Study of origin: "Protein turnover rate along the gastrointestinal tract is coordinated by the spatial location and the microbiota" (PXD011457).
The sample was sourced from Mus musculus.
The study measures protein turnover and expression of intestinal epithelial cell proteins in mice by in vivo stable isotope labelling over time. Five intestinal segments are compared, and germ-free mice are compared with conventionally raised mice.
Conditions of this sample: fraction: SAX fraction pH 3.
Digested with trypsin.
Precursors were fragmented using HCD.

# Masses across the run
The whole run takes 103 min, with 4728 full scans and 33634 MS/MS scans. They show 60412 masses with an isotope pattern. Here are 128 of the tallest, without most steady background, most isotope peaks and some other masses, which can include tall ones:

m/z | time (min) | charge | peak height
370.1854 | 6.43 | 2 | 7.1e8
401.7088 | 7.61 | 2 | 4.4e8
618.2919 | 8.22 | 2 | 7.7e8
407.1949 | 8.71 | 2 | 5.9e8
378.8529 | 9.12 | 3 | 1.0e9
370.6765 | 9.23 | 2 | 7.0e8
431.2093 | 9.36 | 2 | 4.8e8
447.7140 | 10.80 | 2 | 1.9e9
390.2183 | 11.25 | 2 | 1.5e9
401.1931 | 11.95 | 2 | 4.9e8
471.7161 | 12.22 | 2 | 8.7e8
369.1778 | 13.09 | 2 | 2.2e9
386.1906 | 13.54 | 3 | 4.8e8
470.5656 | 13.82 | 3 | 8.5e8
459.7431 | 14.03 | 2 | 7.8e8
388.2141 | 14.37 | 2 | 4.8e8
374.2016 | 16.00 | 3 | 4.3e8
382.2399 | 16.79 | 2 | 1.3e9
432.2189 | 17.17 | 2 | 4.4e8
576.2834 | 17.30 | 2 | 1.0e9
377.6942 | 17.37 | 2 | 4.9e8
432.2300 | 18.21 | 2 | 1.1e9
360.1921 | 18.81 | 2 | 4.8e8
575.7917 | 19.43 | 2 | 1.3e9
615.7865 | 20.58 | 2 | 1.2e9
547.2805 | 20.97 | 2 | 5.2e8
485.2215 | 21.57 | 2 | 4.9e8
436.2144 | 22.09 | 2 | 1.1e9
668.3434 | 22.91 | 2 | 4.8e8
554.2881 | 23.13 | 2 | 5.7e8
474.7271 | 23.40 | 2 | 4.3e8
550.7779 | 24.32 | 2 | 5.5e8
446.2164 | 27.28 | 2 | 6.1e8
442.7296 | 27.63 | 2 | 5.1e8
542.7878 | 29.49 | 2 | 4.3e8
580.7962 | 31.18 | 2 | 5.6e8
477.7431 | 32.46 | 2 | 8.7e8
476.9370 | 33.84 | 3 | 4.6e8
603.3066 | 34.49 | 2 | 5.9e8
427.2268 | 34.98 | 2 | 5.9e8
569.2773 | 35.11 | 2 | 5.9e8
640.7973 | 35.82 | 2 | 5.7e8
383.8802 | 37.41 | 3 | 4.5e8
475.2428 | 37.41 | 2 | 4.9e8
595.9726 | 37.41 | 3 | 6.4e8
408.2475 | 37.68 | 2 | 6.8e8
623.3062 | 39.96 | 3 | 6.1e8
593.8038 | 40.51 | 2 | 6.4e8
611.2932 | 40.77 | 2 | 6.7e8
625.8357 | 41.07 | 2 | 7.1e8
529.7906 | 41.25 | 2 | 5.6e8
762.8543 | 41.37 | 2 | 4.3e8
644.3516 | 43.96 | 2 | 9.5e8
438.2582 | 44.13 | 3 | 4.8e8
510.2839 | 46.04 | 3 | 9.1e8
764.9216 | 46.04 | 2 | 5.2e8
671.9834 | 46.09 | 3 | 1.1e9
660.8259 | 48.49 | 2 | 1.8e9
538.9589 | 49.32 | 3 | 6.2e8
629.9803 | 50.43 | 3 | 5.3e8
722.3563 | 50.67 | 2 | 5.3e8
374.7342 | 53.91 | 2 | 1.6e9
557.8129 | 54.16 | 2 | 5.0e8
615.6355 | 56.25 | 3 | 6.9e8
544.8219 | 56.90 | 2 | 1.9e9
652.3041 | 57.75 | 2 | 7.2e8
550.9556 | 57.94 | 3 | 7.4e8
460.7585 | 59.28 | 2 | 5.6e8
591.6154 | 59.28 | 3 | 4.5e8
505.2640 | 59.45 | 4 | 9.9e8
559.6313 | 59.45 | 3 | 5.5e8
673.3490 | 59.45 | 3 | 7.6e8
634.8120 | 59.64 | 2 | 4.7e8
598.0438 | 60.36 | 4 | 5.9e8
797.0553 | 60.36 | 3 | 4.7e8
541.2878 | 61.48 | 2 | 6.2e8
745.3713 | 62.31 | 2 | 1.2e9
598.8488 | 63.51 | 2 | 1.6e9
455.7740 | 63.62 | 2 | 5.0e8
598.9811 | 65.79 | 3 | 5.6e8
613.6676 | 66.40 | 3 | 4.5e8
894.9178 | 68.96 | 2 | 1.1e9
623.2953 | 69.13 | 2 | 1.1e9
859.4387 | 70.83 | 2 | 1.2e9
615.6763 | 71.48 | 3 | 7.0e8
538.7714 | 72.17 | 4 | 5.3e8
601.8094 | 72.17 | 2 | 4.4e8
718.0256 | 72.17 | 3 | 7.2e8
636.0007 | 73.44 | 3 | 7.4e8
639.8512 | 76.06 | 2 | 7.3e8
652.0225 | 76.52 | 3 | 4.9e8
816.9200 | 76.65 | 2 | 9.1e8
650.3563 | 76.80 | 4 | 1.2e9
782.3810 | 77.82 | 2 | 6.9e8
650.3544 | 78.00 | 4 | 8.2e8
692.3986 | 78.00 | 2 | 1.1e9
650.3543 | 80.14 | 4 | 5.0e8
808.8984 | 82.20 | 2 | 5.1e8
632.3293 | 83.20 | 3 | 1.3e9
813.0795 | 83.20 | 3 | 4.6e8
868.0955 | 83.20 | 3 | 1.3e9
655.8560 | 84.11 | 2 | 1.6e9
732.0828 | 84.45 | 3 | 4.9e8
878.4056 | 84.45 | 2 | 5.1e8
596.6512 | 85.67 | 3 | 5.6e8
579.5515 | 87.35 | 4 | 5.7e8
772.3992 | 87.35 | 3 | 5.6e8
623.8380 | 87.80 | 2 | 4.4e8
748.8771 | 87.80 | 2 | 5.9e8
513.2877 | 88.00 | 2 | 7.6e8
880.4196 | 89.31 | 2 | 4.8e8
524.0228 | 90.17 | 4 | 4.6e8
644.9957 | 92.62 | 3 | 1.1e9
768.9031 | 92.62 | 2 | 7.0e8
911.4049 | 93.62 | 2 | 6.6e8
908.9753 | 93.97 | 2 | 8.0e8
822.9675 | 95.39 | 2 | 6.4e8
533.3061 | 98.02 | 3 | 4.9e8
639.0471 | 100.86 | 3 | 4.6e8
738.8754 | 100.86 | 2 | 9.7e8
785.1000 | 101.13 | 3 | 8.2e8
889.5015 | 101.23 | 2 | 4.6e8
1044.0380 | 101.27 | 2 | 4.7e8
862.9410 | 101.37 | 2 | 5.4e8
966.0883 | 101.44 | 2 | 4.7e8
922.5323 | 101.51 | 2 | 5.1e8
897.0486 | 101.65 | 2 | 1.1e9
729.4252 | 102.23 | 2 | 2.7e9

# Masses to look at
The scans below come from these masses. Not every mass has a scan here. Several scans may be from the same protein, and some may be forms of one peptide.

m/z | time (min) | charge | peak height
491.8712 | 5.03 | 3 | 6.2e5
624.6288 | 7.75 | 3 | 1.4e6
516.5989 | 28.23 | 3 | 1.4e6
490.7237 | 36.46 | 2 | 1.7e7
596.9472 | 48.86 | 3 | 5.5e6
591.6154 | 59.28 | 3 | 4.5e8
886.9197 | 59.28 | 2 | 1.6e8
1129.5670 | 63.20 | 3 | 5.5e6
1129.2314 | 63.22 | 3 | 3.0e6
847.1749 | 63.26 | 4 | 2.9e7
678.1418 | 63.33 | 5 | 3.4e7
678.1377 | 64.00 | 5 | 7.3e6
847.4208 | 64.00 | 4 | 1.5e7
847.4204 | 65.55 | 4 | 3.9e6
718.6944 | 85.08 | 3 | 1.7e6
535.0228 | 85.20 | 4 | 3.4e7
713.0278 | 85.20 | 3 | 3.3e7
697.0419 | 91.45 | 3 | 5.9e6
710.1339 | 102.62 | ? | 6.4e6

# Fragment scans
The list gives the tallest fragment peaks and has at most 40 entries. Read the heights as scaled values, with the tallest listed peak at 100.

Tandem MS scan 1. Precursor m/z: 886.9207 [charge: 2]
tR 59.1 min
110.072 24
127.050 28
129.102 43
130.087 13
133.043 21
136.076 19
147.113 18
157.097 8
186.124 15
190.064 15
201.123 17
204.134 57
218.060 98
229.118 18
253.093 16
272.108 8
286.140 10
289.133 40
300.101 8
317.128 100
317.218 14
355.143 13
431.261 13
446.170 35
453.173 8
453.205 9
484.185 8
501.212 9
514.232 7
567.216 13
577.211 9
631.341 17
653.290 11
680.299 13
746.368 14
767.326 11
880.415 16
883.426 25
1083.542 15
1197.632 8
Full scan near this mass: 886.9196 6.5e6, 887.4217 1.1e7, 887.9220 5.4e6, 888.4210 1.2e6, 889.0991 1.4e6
What it could be:
1) C(cam)GVEMLSLHDAENIGK: 99%
From: Long-chain-fatty-acid--CoA ligase 5 (Acsl5, Q8JZR0)
Fragment annotation: {"immonium H": 110.072, "y1-H2O": 129.102, "y1-NH3": 130.087, "a1": 133.043, "y1": 147.113, "internal-GV": 157.097, "y2-H2O": 186.124, "a2": 190.064, "internal-LS": 201.123, "y2": 204.134, "b2": 218.060, "internal-VE": 229.118, "internal-HD": 253.093, "internal-GVE": 286.140, "a3": 289.133, "b3": 317.128, "y3": 317.218, "y4": 431.261, "b4": 446.170, "internal-HDAE": 453.173, "b5": 577.211, "y6": 631.341, "y7": 746.368, "y8": 883.426, "y10": 1083.542}

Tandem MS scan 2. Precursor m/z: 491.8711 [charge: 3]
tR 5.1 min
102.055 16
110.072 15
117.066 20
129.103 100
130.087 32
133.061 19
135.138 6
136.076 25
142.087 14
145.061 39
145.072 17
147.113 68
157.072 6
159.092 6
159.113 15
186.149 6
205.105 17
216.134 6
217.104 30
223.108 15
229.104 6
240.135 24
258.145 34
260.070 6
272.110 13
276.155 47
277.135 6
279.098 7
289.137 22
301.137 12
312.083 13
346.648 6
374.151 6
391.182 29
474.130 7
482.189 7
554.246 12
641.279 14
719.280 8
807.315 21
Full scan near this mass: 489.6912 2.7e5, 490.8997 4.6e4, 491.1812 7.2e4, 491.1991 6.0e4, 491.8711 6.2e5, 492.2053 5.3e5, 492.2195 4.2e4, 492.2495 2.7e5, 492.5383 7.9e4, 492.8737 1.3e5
What it could be:
1) GSEKSDDNSYDEK: 99%
From: Serine--tRNA ligase, cytoplasmic (Sars1, P26638)
Fragment annotation: {"immonium E": 102.055, "a2": 117.066, "y1-H2O": 129.103, "y1-NH3": 130.087, "immonium Y": 136.076, "b2": 145.061, "y1": 147.113, "internal-KS": 216.134, "y2-H2O": 258.145, "y2": 276.155, "internal-YD": 279.098, "y3": 391.182, "y4": 554.246, "y5": 641.279, "b7": 719.280}

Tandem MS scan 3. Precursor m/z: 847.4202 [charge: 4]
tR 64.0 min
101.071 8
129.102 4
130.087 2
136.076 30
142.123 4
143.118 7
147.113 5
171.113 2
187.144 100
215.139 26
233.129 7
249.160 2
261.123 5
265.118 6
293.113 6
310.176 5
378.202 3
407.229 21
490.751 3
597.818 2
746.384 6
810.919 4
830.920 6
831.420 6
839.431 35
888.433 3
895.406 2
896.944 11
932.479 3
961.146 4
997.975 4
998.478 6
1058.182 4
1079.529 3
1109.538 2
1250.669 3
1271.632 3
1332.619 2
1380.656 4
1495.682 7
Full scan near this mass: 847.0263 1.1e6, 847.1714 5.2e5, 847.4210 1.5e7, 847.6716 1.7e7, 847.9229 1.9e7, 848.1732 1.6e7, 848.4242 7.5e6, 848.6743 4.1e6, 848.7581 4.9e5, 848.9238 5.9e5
What it could be:
1) TLYENFQRGLAVSDN(deam)GPC(cam)LGYRKPNQPYK: 90%
From: Long-chain-fatty-acid--CoA ligase 5 (Acsl5, Q8JZR0)
Fragment annotation: {"immonium Q": 101.071, "y1-H2O": 129.102, "y1-NH3": 130.087, "immonium Y": 136.076, "internal-GL-CO": 143.118, "y1": 147.113, "internal-GL": 171.113, "a2": 187.144, "b2": 215.139, "internal-PY-CO": 233.129, "internal-PY": 261.123, "internal-YE-CO": 265.118, "internal-YE": 293.113, "y2": 310.176, "b3": 378.202, "y3": 407.229, "y6": 746.384, "y13^2": 810.919, "y14-NH3^2": 830.920, "y14-NH3^2 isotope": 831.420, "y14^2": 839.431, "y15-NH3^2": 888.433, "y15^2": 896.944, "y17^2": 997.975, "y17^2 isotope": 998.478, "y27^3": 1058.182, "b9": 1109.538, "y10": 1250.669}

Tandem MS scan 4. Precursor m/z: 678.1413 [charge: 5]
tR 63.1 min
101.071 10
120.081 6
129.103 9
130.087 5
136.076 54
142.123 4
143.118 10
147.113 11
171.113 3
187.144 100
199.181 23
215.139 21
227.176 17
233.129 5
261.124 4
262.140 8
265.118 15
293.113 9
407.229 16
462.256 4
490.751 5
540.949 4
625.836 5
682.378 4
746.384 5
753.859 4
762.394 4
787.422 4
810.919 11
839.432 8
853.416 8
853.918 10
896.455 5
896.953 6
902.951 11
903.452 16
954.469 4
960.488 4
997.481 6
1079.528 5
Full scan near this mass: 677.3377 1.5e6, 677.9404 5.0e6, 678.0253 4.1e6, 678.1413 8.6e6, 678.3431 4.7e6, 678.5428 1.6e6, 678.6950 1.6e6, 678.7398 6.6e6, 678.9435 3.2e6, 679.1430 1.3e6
What it could be:
1) TLYENFQRGLAVSDNGPC(cam)LGYRKPNQPYK as its M+1 isotope: 85%
2) another sequence or form: 15%
From: Long-chain-fatty-acid--CoA ligase 5 (Acsl5, Q8JZR0)
Fragment annotation: {"immonium Q": 101.071, "immonium F": 120.081, "y1-H2O": 129.103, "y1-NH3": 130.087, "immonium Y": 136.076, "internal-GL-CO": 143.118, "y1": 147.113, "internal-GL": 171.113, "a2": 187.144, "b2": 215.139, "internal-PY-CO": 233.129, "internal-PY": 261.124, "internal-YE-CO": 265.118, "internal-YE": 293.113, "y3": 407.229, "y13^3": 540.949, "y10^2": 625.836, "y11^2": 682.378, "y6": 746.384, "y12^2": 762.394, "y13^2": 810.919, "y14^2": 839.432, "y15^2": 896.455, "y15^2 isotope": 896.953, "y25^3": 960.488, "y17^2": 997.481}

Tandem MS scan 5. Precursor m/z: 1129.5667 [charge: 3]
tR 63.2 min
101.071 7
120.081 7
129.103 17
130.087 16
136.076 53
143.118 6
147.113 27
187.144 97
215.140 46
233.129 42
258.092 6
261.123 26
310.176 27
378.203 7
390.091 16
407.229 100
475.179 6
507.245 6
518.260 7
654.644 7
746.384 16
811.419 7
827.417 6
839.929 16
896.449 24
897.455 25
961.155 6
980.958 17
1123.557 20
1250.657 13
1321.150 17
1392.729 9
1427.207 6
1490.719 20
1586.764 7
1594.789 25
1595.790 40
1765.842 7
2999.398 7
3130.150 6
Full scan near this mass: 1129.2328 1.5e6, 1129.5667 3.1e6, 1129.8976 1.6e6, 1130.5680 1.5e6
What it could be:
1) TLYENFQRGLAVSDNGPC(cam)LGYRKPNQPYK as its M+1 isotope: 85%
2) another sequence or form: 15%
From: Long-chain-fatty-acid--CoA ligase 5 (Acsl5, Q8JZR0)
Fragment annotation: {"immonium Q": 101.071, "immonium F": 120.081, "y1-H2O": 129.103, "y1-NH3": 130.087, "immonium Y": 136.076, "y1": 147.113, "a2": 187.144, "b2": 215.140, "internal-PY-CO": 233.129, "internal-PC(cam)": 258.092, "internal-PY": 261.123, "y2": 310.176, "b3": 378.203, "y3": 407.229, "b4": 507.245, "y4-NH3": 518.260, "y6": 746.384, "y15^2": 896.449, "p-NH3^3": 1123.557, "y10": 1250.657, "b12": 1392.729, "b14": 1594.789, "b14 isotope": 1595.790, "b16": 1765.842}

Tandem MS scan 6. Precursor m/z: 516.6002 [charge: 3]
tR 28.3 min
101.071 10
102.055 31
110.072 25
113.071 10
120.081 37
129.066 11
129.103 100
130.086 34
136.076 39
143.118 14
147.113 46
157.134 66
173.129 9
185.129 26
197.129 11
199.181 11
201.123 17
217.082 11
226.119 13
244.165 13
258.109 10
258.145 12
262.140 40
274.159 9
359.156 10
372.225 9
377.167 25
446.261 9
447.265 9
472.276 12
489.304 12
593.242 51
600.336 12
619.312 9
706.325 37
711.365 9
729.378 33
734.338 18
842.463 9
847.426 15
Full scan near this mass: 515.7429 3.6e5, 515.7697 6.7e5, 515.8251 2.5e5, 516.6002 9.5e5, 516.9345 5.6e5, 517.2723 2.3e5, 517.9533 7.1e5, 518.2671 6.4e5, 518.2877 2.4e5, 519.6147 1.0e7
What it could be:
1) KLETQEILSEDDK: 99%
From: Bromodomain adjacent to zinc finger domain protein 2A (Baz2a, Q91YE5)
Fragment annotation: {"immonium Q": 101.071, "immonium E": 102.055, "y1-H2O": 129.103, "y1-NH3": 130.086, "y1": 147.113, "y2": 262.140, "y3-H2O": 359.156, "y3": 377.167, "b4": 472.276, "y5": 593.242, "b5": 600.336, "y6": 706.325, "b6-H2O": 711.365, "b6": 729.378, "b7": 842.463}

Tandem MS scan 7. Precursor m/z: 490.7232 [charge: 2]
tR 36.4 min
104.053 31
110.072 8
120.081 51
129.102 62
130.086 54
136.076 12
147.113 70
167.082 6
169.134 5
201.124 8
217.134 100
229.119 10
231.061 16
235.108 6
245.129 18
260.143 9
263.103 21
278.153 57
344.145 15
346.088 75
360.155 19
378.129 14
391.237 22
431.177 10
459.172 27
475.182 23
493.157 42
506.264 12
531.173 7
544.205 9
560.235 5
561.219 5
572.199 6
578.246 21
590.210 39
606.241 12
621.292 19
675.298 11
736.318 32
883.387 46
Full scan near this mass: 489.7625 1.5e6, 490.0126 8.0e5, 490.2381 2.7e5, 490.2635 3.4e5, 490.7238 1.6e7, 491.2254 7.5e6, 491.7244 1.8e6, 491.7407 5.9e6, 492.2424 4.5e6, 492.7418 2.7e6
What it could be:
1) PFDDDLMK: 99%
From: Long-chain-fatty-acid--CoA ligase 5 (Acsl5, Q8JZR0)
Fragment annotation: {"immonium M": 104.053, "immonium F": 120.081, "y1-H2O": 129.102, "y1-NH3": 130.086, "y1": 147.113, "internal-DL-CO": 201.124, "a2": 217.134, "internal-DL": 229.119, "internal-DD": 231.061, "internal-FD-CO": 235.108, "b2": 245.129, "y2-H2O": 260.143, "internal-FD": 263.103, "y2": 278.153, "internal-DDL": 344.145, "internal-DDD": 346.088, "b3": 360.155, "internal-FDD": 378.129, "y3": 391.237, "internal-DDDL": 459.172, "b4": 475.182, "internal-FDDD": 493.157, "y4": 506.264, "b5-H2O": 572.199, "b5": 590.210, "y5": 621.292, "y6": 736.318, "y7": 883.387}

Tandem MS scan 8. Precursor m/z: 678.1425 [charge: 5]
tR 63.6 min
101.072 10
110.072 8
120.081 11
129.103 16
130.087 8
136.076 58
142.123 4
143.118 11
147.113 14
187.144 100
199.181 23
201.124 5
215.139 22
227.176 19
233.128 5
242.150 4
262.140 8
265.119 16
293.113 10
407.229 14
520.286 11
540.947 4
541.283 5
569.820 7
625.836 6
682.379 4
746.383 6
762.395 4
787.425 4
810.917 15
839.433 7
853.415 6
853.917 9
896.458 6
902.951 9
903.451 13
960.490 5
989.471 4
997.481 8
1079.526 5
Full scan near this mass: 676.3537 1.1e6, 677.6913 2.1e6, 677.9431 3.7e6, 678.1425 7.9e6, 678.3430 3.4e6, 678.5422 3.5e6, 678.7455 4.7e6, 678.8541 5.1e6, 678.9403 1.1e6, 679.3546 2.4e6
What it could be:
1) TLYENFQRGLAVSDNGPC(cam)LGYRKPNQPYK as its M+1 isotope: 90%
From: Long-chain-fatty-acid--CoA ligase 5 (Acsl5, Q8JZR0)
Fragment annotation: {"immonium Q": 101.072, "immonium F": 120.081, "y1-H2O": 129.103, "y1-NH3": 130.087, "immonium Y": 136.076, "y1": 147.113, "a2": 187.144, "b2": 215.139, "internal-GLA": 242.150, "internal-YE-CO": 265.119, "internal-YE": 293.113, "y3": 407.229, "y13^3": 540.947, "y13^3 isotope": 541.283, "y10^2": 625.836, "y11^2": 682.379, "y6": 746.383, "y12^2": 762.395, "y13^2": 810.917, "y14^2": 839.433, "y15^2": 896.458, "y25^3": 960.490, "y17^2": 997.481}

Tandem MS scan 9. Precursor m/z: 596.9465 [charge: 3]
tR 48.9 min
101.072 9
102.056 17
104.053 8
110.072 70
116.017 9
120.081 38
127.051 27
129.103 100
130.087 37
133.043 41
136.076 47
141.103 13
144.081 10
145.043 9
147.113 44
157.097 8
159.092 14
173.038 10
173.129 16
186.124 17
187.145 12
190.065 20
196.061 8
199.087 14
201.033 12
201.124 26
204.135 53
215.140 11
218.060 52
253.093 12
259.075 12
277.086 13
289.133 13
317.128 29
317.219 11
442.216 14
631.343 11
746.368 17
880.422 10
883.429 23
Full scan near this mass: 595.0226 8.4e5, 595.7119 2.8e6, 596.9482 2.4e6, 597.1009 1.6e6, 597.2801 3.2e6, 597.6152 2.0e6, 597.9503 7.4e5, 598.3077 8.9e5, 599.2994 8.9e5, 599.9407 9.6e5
Compared with scan 1, the neutral mass is about 15.99 Da heavier. Shared peaks include scan 1's b2, b3, y1, y2, y3, y6, y7 and y8.
What it could be:
1) C(cam)GVEM(ox)LSLHDAENIGK: 99%
From: Long-chain-fatty-acid--CoA ligase 5 (Acsl5, Q8JZR0)
Fragment annotation: {"immonium E": 102.056, "immonium M": 104.053, "immonium H": 110.072, "y1-H2O": 129.103, "y1-NH3": 130.087, "a1": 133.043, "y1": 147.113, "internal-GV": 157.097, "internal-LS-CO": 173.129, "y2-H2O": 186.124, "a2": 190.065, "internal-LS": 201.124, "y2": 204.135, "b2": 218.060, "internal-HD": 253.093, "internal-EM(ox)-H2O": 259.075, "internal-EM(ox)": 277.086, "a3": 289.133, "b3": 317.128, "y3": 317.219, "y8^2": 442.216, "y6": 631.343, "y7": 746.368, "y8": 883.429}

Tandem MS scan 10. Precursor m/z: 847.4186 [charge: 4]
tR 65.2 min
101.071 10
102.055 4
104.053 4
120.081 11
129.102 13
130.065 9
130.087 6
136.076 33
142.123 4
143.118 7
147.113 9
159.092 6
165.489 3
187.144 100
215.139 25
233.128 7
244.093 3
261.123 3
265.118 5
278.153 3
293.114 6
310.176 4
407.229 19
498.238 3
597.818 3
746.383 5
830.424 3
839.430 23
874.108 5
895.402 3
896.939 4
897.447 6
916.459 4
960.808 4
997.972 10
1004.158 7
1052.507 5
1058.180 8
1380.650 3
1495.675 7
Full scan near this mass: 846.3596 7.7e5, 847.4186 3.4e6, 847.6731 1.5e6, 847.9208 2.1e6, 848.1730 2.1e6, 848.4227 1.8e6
The same precursor as scan 3. Recurring here: that scan's y1, y2, y3, y6, y14^2, y15^2, y17^2 and y27^3.
What it could be:
1) TLYENFQRGLAVSDN(deam)GPC(cam)LGYRKPNQPYK: 90%
From: Long-chain-fatty-acid--CoA ligase 5 (Acsl5, Q8JZR0)
Fragment annotation: {"immonium Q": 101.071, "immonium E": 102.055, "immonium F": 120.081, "y1-H2O": 129.102, "y1-NH3": 130.087, "immonium Y": 136.076, "y1": 147.113, "a2": 187.144, "b2": 215.139, "internal-PY-CO": 233.128, "internal-EN": 244.093, "internal-PY": 261.123, "internal-YE-CO": 265.118, "internal-YE": 293.114, "y2": 310.176, "y3": 407.229, "y6": 746.383, "y14^2": 839.430, "y15^2": 896.939, "y15^2 isotope": 897.447, "y25^3": 960.808, "y17^2": 997.972, "b8": 1052.507, "y27^3": 1058.180}

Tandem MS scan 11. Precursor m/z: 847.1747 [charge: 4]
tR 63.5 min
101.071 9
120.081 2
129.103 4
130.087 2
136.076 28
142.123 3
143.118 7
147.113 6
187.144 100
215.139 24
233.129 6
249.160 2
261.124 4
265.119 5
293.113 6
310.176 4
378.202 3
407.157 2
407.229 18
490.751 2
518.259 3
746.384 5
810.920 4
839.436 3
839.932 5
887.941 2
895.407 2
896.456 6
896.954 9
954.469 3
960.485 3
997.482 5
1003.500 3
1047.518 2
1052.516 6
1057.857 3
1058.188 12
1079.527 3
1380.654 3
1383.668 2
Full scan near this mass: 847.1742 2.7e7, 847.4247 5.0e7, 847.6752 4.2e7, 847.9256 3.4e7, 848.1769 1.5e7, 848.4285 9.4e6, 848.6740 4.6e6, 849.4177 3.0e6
Compared with scan 10, the neutral mass is about 0.98 Da lighter. Shared peaks include that scan's b2, b8, y1, y2, y3, y6 and y14^2. Moved by the same mass, divided by the ion's charge: scan 10's y15^2 to 896.456, y17^2 to 997.482, y25^3 to 960.485, y27^3 to 1057.857.
What it could be:
1) TLYENFQRGLAVSDNGPC(cam)LGYRKPNQPYK: 90%
From: Long-chain-fatty-acid--CoA ligase 5 (Acsl5, Q8JZR0)
Fragment annotation: {"immonium Q": 101.071, "immonium F": 120.081, "y1-H2O": 129.103, "y1-NH3": 130.087, "immonium Y": 136.076, "y1": 147.113, "a2": 187.144, "b2": 215.139, "internal-PY-CO": 233.129, "internal-PY": 261.124, "internal-YE-CO": 265.119, "internal-YE": 293.113, "y2": 310.176, "b3": 378.202, "internal-YEN": 407.157, "y3": 407.229, "y4-NH3": 518.259, "y6": 746.384, "y13^2": 810.920, "y14^2": 839.436, "y14^2 isotope": 839.932, "y15-NH3^2": 887.941, "y15^2": 896.456, "y15^2 isotope": 896.954, "y25^3": 960.485, "y17^2": 997.482, "y26^3": 1003.500, "b8": 1052.516, "y27^3": 1057.857}

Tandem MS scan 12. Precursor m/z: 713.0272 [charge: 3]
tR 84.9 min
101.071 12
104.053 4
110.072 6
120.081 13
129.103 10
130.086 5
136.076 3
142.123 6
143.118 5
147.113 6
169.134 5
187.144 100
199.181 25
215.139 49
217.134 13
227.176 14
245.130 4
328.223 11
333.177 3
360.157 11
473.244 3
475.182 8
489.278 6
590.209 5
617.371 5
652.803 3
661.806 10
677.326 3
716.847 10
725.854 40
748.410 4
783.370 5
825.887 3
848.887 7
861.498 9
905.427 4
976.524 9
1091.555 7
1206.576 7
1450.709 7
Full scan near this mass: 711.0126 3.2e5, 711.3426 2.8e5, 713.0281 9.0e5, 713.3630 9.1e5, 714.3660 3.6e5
What it could be:
1) TIILMDPFDDDLMKRGEK: 99%
From: Long-chain-fatty-acid--CoA ligase 5 (Acsl5, Q8JZR0)
Fragment annotation: {"immonium M": 104.053, "immonium F": 120.081, "y1-H2O": 129.103, "y1-NH3": 130.086, "y1": 147.113, "a2": 187.144, "internal-II-CO": 199.181, "b2": 215.139, "internal-II": 227.176, "internal-LM": 245.130, "b3": 328.223, "y3": 333.177, "internal-LMD": 360.157, "internal-ILMD": 473.244, "internal-DPFD": 475.182, "y4": 489.278, "internal-PFDDD": 590.209, "y5": 617.371, "y11^2": 677.326, "y12-H2O^2": 716.847, "y12^2": 725.854, "y6": 748.410, "y13^2": 783.370, "y14^2": 848.887, "y7": 861.498, "y15^2": 905.427, "y8": 976.524, "y9": 1091.555, "y10": 1206.576, "y12": 1450.709}

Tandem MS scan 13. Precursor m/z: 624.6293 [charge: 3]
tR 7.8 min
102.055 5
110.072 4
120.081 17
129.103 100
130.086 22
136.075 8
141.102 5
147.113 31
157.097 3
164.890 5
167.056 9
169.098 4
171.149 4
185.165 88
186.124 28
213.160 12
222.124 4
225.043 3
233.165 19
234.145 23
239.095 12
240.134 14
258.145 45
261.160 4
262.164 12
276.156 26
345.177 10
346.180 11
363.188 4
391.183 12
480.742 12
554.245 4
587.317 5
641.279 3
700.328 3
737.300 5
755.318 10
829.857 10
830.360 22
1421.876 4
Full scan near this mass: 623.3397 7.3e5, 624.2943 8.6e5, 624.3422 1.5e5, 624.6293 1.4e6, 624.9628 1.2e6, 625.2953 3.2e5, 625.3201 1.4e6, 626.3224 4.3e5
What it could be:
1) VIGKGSEKSDDNSYDEK as its M+1 isotope: 99%
From: Serine--tRNA ligase, cytoplasmic (Sars1, P26638)
Fragment annotation: {"immonium E": 102.055, "y1-H2O": 129.103, "y1-NH3": 130.086, "immonium Y": 136.075, "y1": 147.113, "a2": 185.165, "internal-GK": 186.124, "b2": 213.160, "y2-H2O": 258.145, "y2": 276.156, "internal-SEK": 345.177, "y3": 391.183, "y4": 554.245, "y5": 641.279, "y13^2": 737.300, "y6": 755.318, "y15^2": 829.857, "y15^2 isotope": 830.360}

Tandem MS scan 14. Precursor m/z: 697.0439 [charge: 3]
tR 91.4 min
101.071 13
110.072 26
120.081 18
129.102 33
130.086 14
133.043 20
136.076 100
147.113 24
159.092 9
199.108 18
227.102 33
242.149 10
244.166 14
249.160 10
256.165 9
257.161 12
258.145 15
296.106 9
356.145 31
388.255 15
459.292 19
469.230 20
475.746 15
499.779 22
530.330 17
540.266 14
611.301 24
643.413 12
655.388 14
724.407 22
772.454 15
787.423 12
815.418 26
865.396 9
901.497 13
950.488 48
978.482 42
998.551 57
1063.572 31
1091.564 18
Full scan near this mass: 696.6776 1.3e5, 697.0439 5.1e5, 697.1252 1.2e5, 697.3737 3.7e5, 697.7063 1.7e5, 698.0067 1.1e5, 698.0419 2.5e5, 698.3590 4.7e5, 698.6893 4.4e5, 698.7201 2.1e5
What it could be:
1) LNRTGLC(cam)YLPEELAALQK: 99%
From: Protein flightless-1 homolog (Flii, Q9JJ28)
Fragment annotation: {"immonium Q": 101.071, "y1-H2O": 129.102, "y1-NH3": 130.086, "immonium C(cam)": 133.043, "immonium Y": 136.076, "y1": 147.113, "internal-PE-CO": 199.108, "internal-PE": 227.102, "internal-LQ": 242.149, "internal-LAA": 256.165, "y2-H2O": 257.161, "y2-NH3": 258.145, "internal-PEE": 356.145, "y3": 388.255, "y4": 459.292, "internal-LPEE": 469.230, "y9^2": 499.779, "y5": 530.330, "internal-PEELA": 540.266, "internal-PEELAA": 611.301, "y6": 643.413, "b6": 655.388, "y7": 772.454, "a7": 787.423, "b7": 815.418, "y8": 901.497, "a8": 950.488, "b8": 978.482, "y9": 998.551, "a9": 1063.572, "b9": 1091.564}

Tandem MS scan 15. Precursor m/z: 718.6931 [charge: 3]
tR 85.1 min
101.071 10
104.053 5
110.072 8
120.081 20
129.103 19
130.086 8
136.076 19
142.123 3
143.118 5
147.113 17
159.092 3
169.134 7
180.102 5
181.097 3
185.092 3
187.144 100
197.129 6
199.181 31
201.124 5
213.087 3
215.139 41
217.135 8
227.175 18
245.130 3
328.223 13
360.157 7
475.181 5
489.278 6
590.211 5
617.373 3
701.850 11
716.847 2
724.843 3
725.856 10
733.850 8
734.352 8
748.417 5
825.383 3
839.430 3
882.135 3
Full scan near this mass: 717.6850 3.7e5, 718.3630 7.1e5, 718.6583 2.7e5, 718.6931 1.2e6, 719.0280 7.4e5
What it could be:
1) TIILM(ox)DPFDDDLMKRGEK as its M+1 isotope: 85%
2) another sequence or form: 15%
From: Long-chain-fatty-acid--CoA ligase 5 (Acsl5, Q8JZR0)
Fragment annotation: {"immonium M": 104.053, "immonium F": 120.081, "y1-H2O": 129.103, "y1-NH3": 130.086, "y1": 147.113, "internal-DP-CO": 185.092, "a2": 187.144, "b2-H2O": 197.129, "internal-II-CO": 199.181, "internal-DP": 213.087, "b2": 215.139, "internal-PF-CO": 217.135, "internal-II": 227.175, "internal-PF": 245.130, "b3": 328.223, "internal-DPF": 360.157, "internal-DPFD": 475.181, "y4": 489.278, "internal-PFDDD": 590.211, "y5": 617.373, "y12-H2O^2": 716.847, "y12^2": 725.856, "y6": 748.417}

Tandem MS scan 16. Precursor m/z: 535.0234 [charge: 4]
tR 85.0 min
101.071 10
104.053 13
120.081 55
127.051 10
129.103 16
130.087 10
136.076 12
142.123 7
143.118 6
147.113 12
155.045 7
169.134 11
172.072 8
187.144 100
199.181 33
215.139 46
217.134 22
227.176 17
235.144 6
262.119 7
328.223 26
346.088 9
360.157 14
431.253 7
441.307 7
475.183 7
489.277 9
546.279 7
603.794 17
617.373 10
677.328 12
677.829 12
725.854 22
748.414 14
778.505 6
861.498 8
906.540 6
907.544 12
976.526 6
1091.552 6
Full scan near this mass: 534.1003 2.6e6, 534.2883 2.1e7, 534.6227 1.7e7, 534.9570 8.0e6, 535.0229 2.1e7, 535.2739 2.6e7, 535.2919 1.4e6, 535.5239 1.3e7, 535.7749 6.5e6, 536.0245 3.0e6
Same neutral mass as scan 12, at another charge and at about the same time. Shared peaks include scan 12's y4, y5, y6, y7, y8, y9, y11^2 and y12^2.
What it could be:
1) TIILMDPFDDDLMKRGEK: 99%
From: Long-chain-fatty-acid--CoA ligase 5 (Acsl5, Q8JZR0)
Fragment annotation: {"immonium M": 104.053, "immonium F": 120.081, "y1-H2O": 129.103, "y1-NH3": 130.087, "y1": 147.113, "a2": 187.144, "internal-II-CO": 199.181, "b2": 215.139, "internal-II": 227.176, "b3": 328.223, "internal-DDD": 346.088, "internal-LMD": 360.157, "y7^2": 431.253, "b4": 441.307, "internal-DPFD": 475.183, "y4": 489.277, "y9^2": 546.279, "y10^2": 603.794, "y5": 617.373, "y11^2": 677.328, "y11^2 isotope": 677.829, "y12^2": 725.854, "y6": 748.414, "y7": 861.498, "y8": 976.526, "y9": 1091.552}

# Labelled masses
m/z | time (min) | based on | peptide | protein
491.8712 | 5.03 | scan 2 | GSEKSDDNSYDEK | Sars1
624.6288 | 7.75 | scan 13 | VIGKGSEKSDDNSYDEK as its M+1 isotope | Sars1
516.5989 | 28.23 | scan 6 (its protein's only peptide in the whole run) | KLETQEILSEDDK | Baz2a (rests on one peptide)
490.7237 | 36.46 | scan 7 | PFDDDLMK | Acsl5
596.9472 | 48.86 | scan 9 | C(cam)GVEM(ox)LSLHDAENIGK | Acsl5
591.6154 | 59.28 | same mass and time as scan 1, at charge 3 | C(cam)GVEMLSLHDAENIGK | Acsl5
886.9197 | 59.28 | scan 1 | C(cam)GVEMLSLHDAENIGK | Acsl5
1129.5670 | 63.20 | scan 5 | TLYENFQRGLAVSDNGPC(cam)LGYRKPNQPYK as its M+1 isotope | Acsl5
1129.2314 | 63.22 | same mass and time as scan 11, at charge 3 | TLYENFQRGLAVSDNGPC(cam)LGYRKPNQPYK | Acsl5
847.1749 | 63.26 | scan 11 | TLYENFQRGLAVSDNGPC(cam)LGYRKPNQPYK | Acsl5
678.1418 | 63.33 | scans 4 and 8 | TLYENFQRGLAVSDNGPC(cam)LGYRKPNQPYK as its M+1 isotope | Acsl5
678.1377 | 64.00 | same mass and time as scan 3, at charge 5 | TLYENFQRGLAVSDN(deam)GPC(cam)LGYRKPNQPYK | Acsl5
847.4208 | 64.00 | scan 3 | TLYENFQRGLAVSDN(deam)GPC(cam)LGYRKPNQPYK | Acsl5
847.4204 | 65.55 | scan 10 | TLYENFQRGLAVSDN(deam)GPC(cam)LGYRKPNQPYK | Acsl5
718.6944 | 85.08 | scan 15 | TIILM(ox)DPFDDDLMKRGEK as its M+1 isotope | Acsl5
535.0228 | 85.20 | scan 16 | TIILMDPFDDDLMKRGEK | Acsl5
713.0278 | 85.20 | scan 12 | TIILMDPFDDDLMKRGEK | Acsl5
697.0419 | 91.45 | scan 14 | LNRTGLC(cam)YLPEELAALQK | Flii
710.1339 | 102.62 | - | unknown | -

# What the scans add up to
- Scans 1, 3, 4, 5, 7, 8, 9, 10, 11, 12, 15 and 16: 4 peptides of Long-chain-fatty-acid--CoA ligase 5 (Acsl5, Q8JZR0). These scans cover residues 76-104 and 208-241 of its 683 residues.
- Scans 2 and 13: 2 peptides of Serine--tRNA ligase, cytoplasmic (Sars1, P26638). These scans cover residues 250-266 of its 512 residues.